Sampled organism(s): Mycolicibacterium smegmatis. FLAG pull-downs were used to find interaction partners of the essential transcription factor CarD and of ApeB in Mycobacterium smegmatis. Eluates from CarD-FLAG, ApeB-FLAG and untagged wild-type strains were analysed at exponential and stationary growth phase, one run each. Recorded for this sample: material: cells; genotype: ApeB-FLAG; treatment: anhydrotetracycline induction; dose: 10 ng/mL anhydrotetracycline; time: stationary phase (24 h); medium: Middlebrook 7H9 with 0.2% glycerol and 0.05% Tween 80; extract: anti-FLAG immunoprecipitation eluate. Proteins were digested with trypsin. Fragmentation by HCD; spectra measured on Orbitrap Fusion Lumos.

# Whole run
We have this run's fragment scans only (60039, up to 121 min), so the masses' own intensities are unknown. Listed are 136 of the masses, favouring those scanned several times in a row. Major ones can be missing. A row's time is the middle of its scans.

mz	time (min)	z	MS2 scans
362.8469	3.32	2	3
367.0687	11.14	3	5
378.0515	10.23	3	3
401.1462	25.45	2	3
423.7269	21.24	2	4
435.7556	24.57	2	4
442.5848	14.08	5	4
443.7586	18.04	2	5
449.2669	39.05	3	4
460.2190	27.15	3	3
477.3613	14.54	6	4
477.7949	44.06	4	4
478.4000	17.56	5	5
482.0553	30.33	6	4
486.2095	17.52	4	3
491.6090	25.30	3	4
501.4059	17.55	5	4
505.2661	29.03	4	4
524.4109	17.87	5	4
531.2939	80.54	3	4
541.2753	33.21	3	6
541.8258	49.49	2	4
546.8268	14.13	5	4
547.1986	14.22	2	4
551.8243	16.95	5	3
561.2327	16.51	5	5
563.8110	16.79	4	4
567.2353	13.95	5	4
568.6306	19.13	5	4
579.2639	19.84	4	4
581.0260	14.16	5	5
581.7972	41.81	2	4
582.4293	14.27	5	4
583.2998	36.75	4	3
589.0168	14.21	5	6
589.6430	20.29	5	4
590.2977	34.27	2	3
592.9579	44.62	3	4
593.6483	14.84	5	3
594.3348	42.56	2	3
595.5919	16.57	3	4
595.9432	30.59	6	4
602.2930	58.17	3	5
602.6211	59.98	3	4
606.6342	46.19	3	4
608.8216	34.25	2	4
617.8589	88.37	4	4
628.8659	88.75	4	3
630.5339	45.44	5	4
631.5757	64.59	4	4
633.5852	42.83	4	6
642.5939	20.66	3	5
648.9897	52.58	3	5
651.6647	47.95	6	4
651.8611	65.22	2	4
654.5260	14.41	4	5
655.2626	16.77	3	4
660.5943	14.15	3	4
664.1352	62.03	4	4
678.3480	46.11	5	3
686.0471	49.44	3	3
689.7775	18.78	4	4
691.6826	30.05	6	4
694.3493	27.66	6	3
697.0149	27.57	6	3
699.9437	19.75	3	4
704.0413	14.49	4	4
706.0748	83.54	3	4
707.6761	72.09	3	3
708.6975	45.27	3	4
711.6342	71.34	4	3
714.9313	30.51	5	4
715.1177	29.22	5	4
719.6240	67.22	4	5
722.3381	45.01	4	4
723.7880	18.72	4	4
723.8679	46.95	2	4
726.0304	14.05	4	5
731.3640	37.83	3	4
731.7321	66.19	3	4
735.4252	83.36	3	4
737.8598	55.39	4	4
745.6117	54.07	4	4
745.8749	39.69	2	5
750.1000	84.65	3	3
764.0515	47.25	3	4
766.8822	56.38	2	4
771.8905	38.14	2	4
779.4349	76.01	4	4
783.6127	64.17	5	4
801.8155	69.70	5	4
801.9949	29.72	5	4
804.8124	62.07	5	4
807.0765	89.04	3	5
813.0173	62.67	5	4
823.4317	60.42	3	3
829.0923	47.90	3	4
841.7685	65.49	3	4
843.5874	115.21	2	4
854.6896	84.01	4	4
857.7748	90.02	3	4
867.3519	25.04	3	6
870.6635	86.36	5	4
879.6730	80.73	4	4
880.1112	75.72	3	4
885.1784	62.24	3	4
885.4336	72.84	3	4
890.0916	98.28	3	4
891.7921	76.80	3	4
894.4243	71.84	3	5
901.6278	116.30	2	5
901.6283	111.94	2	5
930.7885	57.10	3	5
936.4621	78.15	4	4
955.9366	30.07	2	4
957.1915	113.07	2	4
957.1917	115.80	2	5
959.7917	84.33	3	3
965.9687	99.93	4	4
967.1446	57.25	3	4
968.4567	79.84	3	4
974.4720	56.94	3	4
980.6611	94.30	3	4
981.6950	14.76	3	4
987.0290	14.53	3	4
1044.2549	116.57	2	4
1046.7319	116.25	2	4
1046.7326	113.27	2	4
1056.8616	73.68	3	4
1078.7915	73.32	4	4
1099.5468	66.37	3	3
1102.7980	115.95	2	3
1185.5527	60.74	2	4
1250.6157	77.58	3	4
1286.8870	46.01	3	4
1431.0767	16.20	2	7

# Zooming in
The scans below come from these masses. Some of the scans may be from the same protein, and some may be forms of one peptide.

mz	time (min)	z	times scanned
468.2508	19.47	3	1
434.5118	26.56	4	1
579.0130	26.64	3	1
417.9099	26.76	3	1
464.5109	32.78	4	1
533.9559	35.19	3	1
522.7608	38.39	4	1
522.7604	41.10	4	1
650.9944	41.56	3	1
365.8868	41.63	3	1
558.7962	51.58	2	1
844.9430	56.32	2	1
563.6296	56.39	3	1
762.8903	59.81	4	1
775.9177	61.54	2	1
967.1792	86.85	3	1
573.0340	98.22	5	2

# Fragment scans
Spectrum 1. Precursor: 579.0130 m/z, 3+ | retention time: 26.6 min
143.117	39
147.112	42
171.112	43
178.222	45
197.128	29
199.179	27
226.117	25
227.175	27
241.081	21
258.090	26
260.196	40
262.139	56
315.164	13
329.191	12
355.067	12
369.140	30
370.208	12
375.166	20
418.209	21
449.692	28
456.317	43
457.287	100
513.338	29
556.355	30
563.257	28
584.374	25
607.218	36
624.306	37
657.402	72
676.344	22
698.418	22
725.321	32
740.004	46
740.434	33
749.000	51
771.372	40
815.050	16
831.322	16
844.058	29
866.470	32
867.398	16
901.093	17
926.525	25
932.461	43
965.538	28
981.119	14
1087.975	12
Annotated peaks: 147.11 [y(1) +K]; 457.29 [y(4) +PGR]; 556.36 [y(5) +V]; 657.40 [y(6) +T]; 740.43 [y(15)^2+]; 370.21 [b(5)]; 866.47 [b(10)]; 965.54 [b(11) +V]
Matches: {"VGVGGDKGPVVLTVPGRK": "fairly high"}
Source protein: Cell entry (Mce) related family protein (MSMEI_1045, I7F7I0)

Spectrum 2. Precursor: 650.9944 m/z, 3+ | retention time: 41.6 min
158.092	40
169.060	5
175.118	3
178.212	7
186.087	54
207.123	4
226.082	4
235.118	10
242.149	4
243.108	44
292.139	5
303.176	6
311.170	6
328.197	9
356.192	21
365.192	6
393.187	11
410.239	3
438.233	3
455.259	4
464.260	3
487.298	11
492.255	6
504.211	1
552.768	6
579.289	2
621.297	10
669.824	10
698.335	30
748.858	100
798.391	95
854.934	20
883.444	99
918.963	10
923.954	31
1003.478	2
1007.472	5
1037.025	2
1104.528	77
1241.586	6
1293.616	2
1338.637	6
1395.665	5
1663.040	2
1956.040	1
Annotated peaks: 175.12 [y(1) +R]; 303.18 [y(3) +AG]; 487.30 [y(5) +AL]; 1007.47 [y(9)]; 1104.53 [y(10) +P]; 552.77 [y(10)^2+]; 1241.59 [y(11) +H]; 621.30 [y(11)^2+]; 1338.64 [y(12) +P]; 669.82 [y(12)^2+]; 1395.67 [y(13) +G]; 698.34 [y(13)^2+]; 748.86 [y(14)^2+ +T]; 798.39 [y(15)^2+ +V]; 854.93 [y(16)^2+ +L]; 883.44 [y(17)^2+ +G]; 918.96 [y(18)^2+ +A]; 186.09 [b(2) +NA]; 243.11 [b(3) +G]; 356.19 [b(4) +L]; 455.26 [b(5) +V]; 169.06 [b(2)-NH3]; 226.08 [b(3)-NH3]; 438.23 [b(5)-NH3]; 158.09 [a(2)]; 328.20 [a(4)]; 207.12 [int. PH-CO]; 235.12 [int. PH]; 242.15 [int. AGL]; 292.14 [int. GPH]; 393.19 [int. TGPH]
Matches: {"NAGLVTGPHPDEFEALAGR": "high"}
Source protein: Cell entry (Mce) related family protein (MSMEI_1045, I7F7I0)

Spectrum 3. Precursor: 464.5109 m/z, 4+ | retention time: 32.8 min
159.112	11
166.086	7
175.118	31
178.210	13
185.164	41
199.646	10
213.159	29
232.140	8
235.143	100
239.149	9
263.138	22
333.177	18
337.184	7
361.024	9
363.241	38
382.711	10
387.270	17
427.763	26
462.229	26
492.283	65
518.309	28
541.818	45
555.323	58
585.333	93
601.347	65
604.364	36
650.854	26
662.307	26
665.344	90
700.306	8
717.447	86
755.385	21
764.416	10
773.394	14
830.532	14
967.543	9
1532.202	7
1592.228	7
Annotated peaks: 175.12 [y(1) +R]; 363.24 [y(6)^2+]; 427.76 [y(7)^2+ +E]; 492.28 [y(8)^2+ +E]; 541.82 [y(9)^2+ +V]; 585.33 [y(10)^2+ +S]; 650.85 [y(11)^2+ +M]; 555.32 [b(5)]; 773.39 [b(7) +MS]; 239.15 [b(2)-NH3]; 755.39 [b(7)-H2O]
Matches: {"VRAVEMSVEEARPLLR": "fairly high"}
Source protein: Cell entry (Mce) related family protein (MSMEI_1045, I7F7I0)

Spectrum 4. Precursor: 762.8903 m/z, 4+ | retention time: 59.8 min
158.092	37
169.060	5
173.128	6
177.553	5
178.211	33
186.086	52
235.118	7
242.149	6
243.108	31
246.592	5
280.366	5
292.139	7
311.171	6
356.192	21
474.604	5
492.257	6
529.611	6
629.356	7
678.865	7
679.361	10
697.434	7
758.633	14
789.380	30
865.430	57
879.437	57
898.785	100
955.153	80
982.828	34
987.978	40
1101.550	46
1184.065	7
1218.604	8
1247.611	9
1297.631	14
Compared with scan 2, the neutral mass is about 1097.57 Da heavier. Recurring here: that scan's b(2), b(3) and b(4). Moved by the same mass, divided by the ion's charge: that scan's y(10)^2+ to 1101.55 (y(19)^2+ here), y(14)^2+ to 1297.63 (y(23)^2+ here).
Annotated peaks: 1101.55 [y(19)^2+]; 1297.63 [y(23)^2+]; 865.43 [y(23)^3+]; 955.15 [y(26)^3+ +GLV]; 186.09 [b(2) +NA]; 243.11 [b(3) +G]; 356.19 [b(4) +L]; 169.06 [b(2)-NH3]; 158.09 [a(2)]; 758.63 [precursor-NH3^4+]; 235.12 [int. PH]; 242.15 [int. AGL]; 292.14 [int. GPH]
Matches: {"NAGLVTGPHPDEFEALAGRC(+57.02)PVFRLDPL": "low"}
Source protein: Cell entry (Mce) related family protein (MSMEI_1045, I7F7I0), if the peptide is right

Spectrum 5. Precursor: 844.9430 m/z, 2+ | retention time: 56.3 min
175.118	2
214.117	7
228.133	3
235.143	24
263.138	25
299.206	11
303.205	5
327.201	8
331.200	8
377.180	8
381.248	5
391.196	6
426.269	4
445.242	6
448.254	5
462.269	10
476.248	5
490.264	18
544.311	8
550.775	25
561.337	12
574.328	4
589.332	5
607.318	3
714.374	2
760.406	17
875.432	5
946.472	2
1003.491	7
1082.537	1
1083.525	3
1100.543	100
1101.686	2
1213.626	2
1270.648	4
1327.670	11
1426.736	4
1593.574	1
Annotated peaks: 175.12 [y(1) +R]; 574.33 [y(5)]; 760.41 [y(6) +W]; 875.43 [y(7) +D]; 946.47 [y(8) +A]; 1003.49 [y(9) +G]; 1100.54 [y(10) +P]; 550.78 [y(10)^2+]; 1213.63 [y(11) +L]; 607.32 [y(11)^2+]; 1270.65 [y(12) +G]; 1327.67 [y(13) +G]; 1426.74 [y(14) +V]; 263.14 [b(2) +YV]; 476.25 [b(5) +VGG]; 589.33 [b(6) +L]; 1082.54 [y(10)-H2O]; 1083.53 [y(10)-NH3]; 235.14 [a(2)]; 448.25 [a(5)]; 561.34 [a(6)]; 214.12 [int. VGG]; 228.13 [int. NL]; 327.20 [int. VGGL]
Matches: {"YVVGGLPGADWTANLR": "high"}
Source protein: Cell entry (Mce) related family protein (MSMEI_1045, I7F7I0)

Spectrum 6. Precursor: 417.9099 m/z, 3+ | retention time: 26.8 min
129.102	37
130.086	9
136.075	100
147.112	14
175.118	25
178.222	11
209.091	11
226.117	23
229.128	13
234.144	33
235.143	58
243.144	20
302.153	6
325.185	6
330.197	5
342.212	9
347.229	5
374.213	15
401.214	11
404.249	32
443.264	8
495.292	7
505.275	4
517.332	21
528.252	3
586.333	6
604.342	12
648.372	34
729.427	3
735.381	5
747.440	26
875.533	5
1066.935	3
Annotated peaks: 147.11 [y(1) +K]; 234.14 [y(2) +S]; 347.23 [y(3) +L]; 404.25 [y(4) +G]; 517.33 [y(5) +I]; 648.37 [y(6) +M]; 747.44 [y(7) +V]; 875.53 [y(8) +K]; 495.29 [y(9)^2+ +N]; 505.28 [b(4)]; 604.34 [b(5) +V]; 735.38 [b(6) +M]; 129.10 [y(1)-H2O]; 130.09 [y(1)-NH3]; 330.20 [y(3)-NH3]; 729.43 [y(7)-H2O]; 586.33 [b(5)-H2O]; 235.14 [a(2)]; 243.14 [int. NK]; 302.15 [int. MIG]; 342.21 [int. VNK]; 136.08 [imm Y]
Matches: {"YVNKVMIGLSK": "high"}
Source protein: Cell entry (Mce) related family protein (MSMEI_1045, I7F7I0)

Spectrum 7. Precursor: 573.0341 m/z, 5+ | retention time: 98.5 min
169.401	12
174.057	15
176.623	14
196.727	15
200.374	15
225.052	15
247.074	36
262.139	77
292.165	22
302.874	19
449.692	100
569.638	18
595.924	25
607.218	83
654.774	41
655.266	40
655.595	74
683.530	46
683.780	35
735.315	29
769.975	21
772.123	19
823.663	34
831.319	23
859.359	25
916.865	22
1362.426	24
Annotated peaks: no assignments
Matches: not identified

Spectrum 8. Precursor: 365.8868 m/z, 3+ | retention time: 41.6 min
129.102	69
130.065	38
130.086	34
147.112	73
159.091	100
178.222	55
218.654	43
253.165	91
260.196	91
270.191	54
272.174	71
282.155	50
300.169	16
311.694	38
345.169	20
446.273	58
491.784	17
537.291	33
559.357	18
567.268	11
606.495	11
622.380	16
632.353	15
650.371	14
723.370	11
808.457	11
Annotated peaks: 147.11 [y(1) +K]; 260.20 [y(2) +L]; 446.27 [y(3) +W]; 632.35 [y(4) +W]; 491.78 [y(7)^2+ +RPP]; 270.19 [b(2) +IR]; 650.37 [b(5) +PPW]; 129.10 [y(1)-H2O]; 130.09 [y(1)-NH3]; 253.17 [b(2)-NH3]; 622.38 [a(5)]; 272.17 [int. WL-CO]; 300.17 [int. WL]; 537.29 [int. RPPW]; 567.27 [int. PPWW]; 159.09 [imm W]
Matches: {"IRPPWWLK": "high"}
Source protein: Cell entry (Mce) related family protein (MSMEI_1045, I7F7I0)

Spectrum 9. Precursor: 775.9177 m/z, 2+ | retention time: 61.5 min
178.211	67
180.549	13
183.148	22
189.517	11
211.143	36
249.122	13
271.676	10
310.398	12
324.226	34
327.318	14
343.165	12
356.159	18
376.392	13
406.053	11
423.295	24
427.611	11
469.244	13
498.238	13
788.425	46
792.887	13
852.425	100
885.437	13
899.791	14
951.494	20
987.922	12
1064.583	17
Annotated peaks: 498.24 [y(4)]; 852.43 [y(8)]; 951.49 [y(9) +V]; 1064.58 [y(10) +L]; 788.43 [y(8)-CH4SO]; 356.16 [b(3)-H2O]; 469.24 [b(4)-H2O]; 249.12 [a(2)]; 324.23 [int. PIL]; 423.30 [int. PILV]
Matches: {"EFPILVPTGVGFM(+15.99)K": "fairly high"}
Source protein: Cell entry (Mce) related family protein (MSMEI_1045, I7F7I0)

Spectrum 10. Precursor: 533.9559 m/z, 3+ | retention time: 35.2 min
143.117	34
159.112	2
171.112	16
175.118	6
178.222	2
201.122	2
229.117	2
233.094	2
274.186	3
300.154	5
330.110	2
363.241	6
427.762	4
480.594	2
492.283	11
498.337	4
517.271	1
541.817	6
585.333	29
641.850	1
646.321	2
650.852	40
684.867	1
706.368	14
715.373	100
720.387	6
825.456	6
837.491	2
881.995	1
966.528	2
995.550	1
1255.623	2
Relative to scan 3, this peptide measures about 255.17 Da lighter. Shared peaks include that scan's y(1), y(6)^2+, y(7)^2+, y(8)^2+, y(9)^2+, y(10)^2+ and y(11)^2+. Shifted by that mass: scan 3's b(5) to 300.15 (b(3) here).
Annotated peaks: 175.12 [y(1) +R]; 498.34 [y(4) +PLL]; 363.24 [y(6)^2+ +AR]; 427.76 [y(7)^2+ +E]; 492.28 [y(8)^2+ +E]; 541.82 [y(9)^2+ +V]; 585.33 [y(10)^2+ +S]; 650.85 [y(11)^2+ +M]; 715.37 [y(12)^2+ +E]; 171.11 [b(2) +AV]; 300.15 [b(3) +E]; 837.49 [y(7)-NH3]; 966.53 [y(8)-NH3]; 641.85 [y(11)-H2O^2+]; 706.37 [y(12)-H2O^2+]; 143.12 [a(2)]; 201.12 [int. VE-CO]; 229.12 [int. VE]
Matches: {"AVEMSVEEARPLLR": "high"}
Source protein: Cell entry (Mce) related family protein (MSMEI_1045, I7F7I0)

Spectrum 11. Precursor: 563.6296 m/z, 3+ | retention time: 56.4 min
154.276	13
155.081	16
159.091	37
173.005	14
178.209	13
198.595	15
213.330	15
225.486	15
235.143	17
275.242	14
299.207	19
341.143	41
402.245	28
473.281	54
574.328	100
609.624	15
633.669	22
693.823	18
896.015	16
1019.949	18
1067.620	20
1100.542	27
Annotated peaks: 402.25 [y(3) +NLR]; 473.28 [y(4) +A]; 574.33 [y(5) +T]; 1100.54 [y(10)]; 235.14 [a(2)]; 155.08 [int. PG]; 341.14 [int. PGAD]; 159.09 [imm W]
Matches: {"YVVGGLPGADWTANLR": "fairly high"}
Source protein: Cell entry (Mce) related family protein (MSMEI_1045, I7F7I0)

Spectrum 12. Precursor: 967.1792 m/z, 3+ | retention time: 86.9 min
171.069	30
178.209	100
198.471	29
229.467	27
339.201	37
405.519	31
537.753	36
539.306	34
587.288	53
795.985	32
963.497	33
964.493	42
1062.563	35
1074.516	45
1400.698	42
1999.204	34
Annotated peaks: 963.50 [y(7)]; 1062.56 [y(8) +V]; 1074.52 [b(9)]; 537.75 [b(9)^2+]; 587.29 [b(10)^2+ +V]; 1400.70 [b(13) +VGA]; 339.20 [int. PLQ]
Matches: {"C(+57.02)GLERPVDFVVGAPLQVVDLVQWFR": "low"}
Source protein: Conserved secreted protein (MSMEI_2336, I7G838), if the peptide is right

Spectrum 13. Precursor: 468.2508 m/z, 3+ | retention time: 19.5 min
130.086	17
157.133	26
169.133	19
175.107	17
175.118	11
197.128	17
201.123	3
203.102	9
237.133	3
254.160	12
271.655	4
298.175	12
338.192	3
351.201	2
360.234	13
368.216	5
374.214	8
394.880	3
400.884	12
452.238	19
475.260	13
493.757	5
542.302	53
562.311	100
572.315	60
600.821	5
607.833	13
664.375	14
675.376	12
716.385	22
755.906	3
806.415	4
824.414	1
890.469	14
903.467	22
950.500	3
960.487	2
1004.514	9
Annotated peaks: 175.12 [y(1) +R]; 360.23 [y(3) +GK]; 475.26 [y(4) +D]; 675.38 [y(6) +TV]; 338.19 [y(6)^2+]; 806.42 [y(7) +M]; 903.47 [y(8) +P]; 452.24 [y(8)^2+]; 1004.51 [y(9) +T]; 600.82 [y(11)^2+ +PV]; 400.88 [y(11)^3+]; 203.10 [b(2) +TT]; 493.76 [y(9)-H2O^2+]; 175.11 [a(2)]; 298.18 [int. TPV]
Matches: {"TTPVTPMTVDGKR": "high"}
Source protein: Cell entry (Mce) related family protein (MSMEI_1045, I7F7I0)

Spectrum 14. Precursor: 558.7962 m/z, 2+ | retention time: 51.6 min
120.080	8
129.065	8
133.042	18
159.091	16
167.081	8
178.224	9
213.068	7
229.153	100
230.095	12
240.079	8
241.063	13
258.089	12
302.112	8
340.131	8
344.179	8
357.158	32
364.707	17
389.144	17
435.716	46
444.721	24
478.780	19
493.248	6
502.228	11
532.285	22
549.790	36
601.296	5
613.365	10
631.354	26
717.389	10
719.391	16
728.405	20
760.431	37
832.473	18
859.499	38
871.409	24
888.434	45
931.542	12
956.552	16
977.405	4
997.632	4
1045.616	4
Annotated peaks: 229.15 [y(2) +PL]; 344.18 [y(3) +D]; 613.37 [y(5) +RL]; 760.43 [y(6) +F]; 859.50 [y(7) +V]; 956.55 [y(8) +P]; 478.78 [y(8)^2+]; 258.09 [b(2) +C(+57.02)P]; 357.16 [b(3) +V]; 888.43 [b(7)]; 444.72 [b(7)^2+]; 493.25 [b(8)^2+ +P]; 240.08 [b(2)-H2O]; 871.41 [b(7)-NH3]; 435.72 [b(7)-H2O^2+]; 133.04 [a(1)]; 230.10 [a(2)]; 549.79 [precursor-H2O^2+]; 532.29 [int. FRLD]; 728.41 [int. PVFRLD]; 120.08 [imm F]
Matches: {"C(+57.02)PVFRLDPL": "high"}
Source protein: Cell entry (Mce) related family protein (MSMEI_1045, I7F7I0)

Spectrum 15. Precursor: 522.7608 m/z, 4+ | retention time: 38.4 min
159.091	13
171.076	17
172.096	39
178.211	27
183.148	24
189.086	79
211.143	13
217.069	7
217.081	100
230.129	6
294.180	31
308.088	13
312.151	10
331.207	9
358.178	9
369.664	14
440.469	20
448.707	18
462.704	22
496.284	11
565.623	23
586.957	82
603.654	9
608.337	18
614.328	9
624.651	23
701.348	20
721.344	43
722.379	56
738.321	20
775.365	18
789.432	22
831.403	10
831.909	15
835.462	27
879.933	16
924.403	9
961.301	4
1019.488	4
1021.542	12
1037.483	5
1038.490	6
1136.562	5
Annotated peaks: 294.18 [y(2) +FK]; 608.34 [y(5) +GKE]; 722.38 [y(6) +N]; 835.46 [y(7) +L]; 1021.54 [y(8) +W]; 1136.56 [y(9) +D]; 701.35 [y(11)^2+ +HQ]; 831.40 [y(13)^2+ +IM(+15.99)]; 879.93 [y(14)^2+ +P]; 586.96 [y(14)^3+]; 440.47 [y(14)^4+]; 624.65 [y(15)^3+ +L]; 217.08 [b(2) +SE]; 312.15 [b(3)-H2O]; 189.09 [a(2)]; 183.15 [int. LP-CO]; 211.14 [int. LP]; 358.18 [int. PIM(+15.99)]; 738.32 [int. PIM(+15.99)HQD]; 159.09 [imm W]; 831.91 [y(13)^2+ 13C]
Matches: {"SELPIM(+15.99)HQDWLNGKEFK": "high"}

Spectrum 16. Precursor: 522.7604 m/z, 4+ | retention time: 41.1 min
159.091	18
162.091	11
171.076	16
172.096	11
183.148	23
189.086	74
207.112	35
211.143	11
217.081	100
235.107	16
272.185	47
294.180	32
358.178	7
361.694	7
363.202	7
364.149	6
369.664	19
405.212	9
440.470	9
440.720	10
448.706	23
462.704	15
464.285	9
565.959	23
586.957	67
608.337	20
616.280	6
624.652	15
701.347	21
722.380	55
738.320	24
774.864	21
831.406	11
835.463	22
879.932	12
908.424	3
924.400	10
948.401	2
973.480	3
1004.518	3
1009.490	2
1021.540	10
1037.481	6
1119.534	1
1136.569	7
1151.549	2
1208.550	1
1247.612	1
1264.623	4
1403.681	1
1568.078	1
The same precursor as scan 15, but 3 min later. The peaks in common include that scan's y(8), y(9), y(11)^2+, y(13)^2+, y(14)^2+, y(14)^3+, y(14)^4+ and y(15)^3+.
Annotated peaks: 294.18 [y(2) +FK]; 608.34 [y(5) +GKE]; 722.38 [y(6) +N]; 361.69 [y(6)^2+]; 835.46 [y(7) +L]; 1021.54 [y(8) +W]; 1136.57 [y(9) +D]; 1264.62 [y(10) +Q]; 701.35 [y(11)^2+ +H]; 774.86 [y(12)^2+ +M(+15.99)]; 831.41 [y(13)^2+ +I]; 879.93 [y(14)^2+ +P]; 586.96 [y(14)^3+]; 440.47 [y(14)^4+]; 624.65 [y(15)^3+ +L]; 217.08 [b(2) +SE]; 405.21 [y(3)-H2O]; 1004.52 [y(8)-NH3]; 1119.53 [y(9)-NH3]; 1247.61 [y(10)-NH3]; 189.09 [a(2)]; 183.15 [int. LP-CO]; 211.14 [int. LP]; 358.18 [int. PIM(+15.99)]; 738.32 [int. PIM(+15.99)HQD]; 159.09 [imm W]; 440.72 [y(14)^4+ 13C]
Matches: {"SELPIM(+15.99)HQDWLNGKEFK": "high"}

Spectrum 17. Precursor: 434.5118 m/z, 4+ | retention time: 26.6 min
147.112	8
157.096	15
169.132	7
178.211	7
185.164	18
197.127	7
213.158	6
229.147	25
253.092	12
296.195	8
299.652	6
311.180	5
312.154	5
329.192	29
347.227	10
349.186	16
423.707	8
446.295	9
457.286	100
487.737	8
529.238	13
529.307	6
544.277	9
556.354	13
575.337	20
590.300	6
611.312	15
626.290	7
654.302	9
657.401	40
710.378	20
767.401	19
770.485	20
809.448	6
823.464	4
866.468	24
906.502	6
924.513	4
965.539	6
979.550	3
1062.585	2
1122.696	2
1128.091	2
The same neutral mass as scan 1, in a different charge state and at about the same time. The peaks in common include that scan's b(10), b(11), y(1), y(4), y(5) and y(6).
Annotated peaks: 147.11 [y(1) +K]; 457.29 [y(4) +PGR]; 229.15 [y(4)^2+]; 556.35 [y(5) +V]; 657.40 [y(6) +T]; 770.49 [y(7) +L]; 1122.70 [y(11)]; 157.10 [b(2) +VG]; 767.40 [b(9)]; 866.47 [b(10) +V]; 965.54 [b(11) +V]; 169.13 [int. PV-CO]; 185.16 [int. VL-CO]; 197.13 [int. PV]; 213.16 [int. VL]; 296.20 [int. PVV]; 311.18 [int. PGR]
Matches: {"VGVGGDKGPVVLTVPGRK": "high"}
Source protein: Cell entry (Mce) related family protein (MSMEI_1045, I7F7I0)
Probably co-isolated: YLHDPVEVTVK, 3+, precursor 433.90. Ions: 347.23 [y(3)]; 446.30 [y(4)]; 529.24 [b(4)]; 575.34 [y(5)]; 626.29 [b(5)]

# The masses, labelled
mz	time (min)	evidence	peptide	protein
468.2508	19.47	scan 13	TTPVTPMTVDGKR	Cell entry (Mce) related family protein (I7F7I0)
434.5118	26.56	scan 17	VGVGGDKGPVVLTVPGRK	Cell entry (Mce) related family protein (I7F7I0)
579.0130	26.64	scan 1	VGVGGDKGPVVLTVPGRK	Cell entry (Mce) related family protein (I7F7I0)
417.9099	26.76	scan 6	YVNKVMIGLSK	Cell entry (Mce) related family protein (I7F7I0)
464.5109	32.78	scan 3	VRAVEMSVEEARPLLR	Cell entry (Mce) related family protein (I7F7I0)
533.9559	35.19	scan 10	AVEMSVEEARPLLR	Cell entry (Mce) related family protein (I7F7I0)
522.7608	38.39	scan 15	SELPIM(+15.99)HQDWLNGKEFK	-
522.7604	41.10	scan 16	SELPIM(+15.99)HQDWLNGKEFK	-
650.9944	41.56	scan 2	NAGLVTGPHPDEFEALAGR	Cell entry (Mce) related family protein (I7F7I0)
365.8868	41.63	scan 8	IRPPWWLK	Cell entry (Mce) related family protein (I7F7I0)
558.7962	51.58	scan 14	C(+57.02)PVFRLDPL	Cell entry (Mce) related family protein (I7F7I0)
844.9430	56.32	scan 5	YVVGGLPGADWTANLR	Cell entry (Mce) related family protein (I7F7I0)
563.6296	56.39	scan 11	YVVGGLPGADWTANLR	Cell entry (Mce) related family protein (I7F7I0)
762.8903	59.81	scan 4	NAGLVTGPHPDEFEALAGRC(+57.02)PVFRLDPL (uncertain)	Cell entry (Mce) related family protein (I7F7I0), if the peptide is right
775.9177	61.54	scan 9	EFPILVPTGVGFM(+15.99)K	Cell entry (Mce) related family protein (I7F7I0)
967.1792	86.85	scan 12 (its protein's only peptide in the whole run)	C(+57.02)GLERPVDFVVGAPLQVVDLVQWFR (uncertain)	Conserved secreted protein (I7G838), if the peptide is right (rests on one peptide)
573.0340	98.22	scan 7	unknown	-

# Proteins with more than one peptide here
- Scans 1, 2, 3, 5, 6, 8, 9, 10, 11, 13, 14 and 17: 10 peptides of Cell entry (Mce) related family protein (MSMEI_1045, I7F7I0). These scans cover residues 10-46, 52-80 and 96-153 of its 153 residues. Scan 4 may belong here too.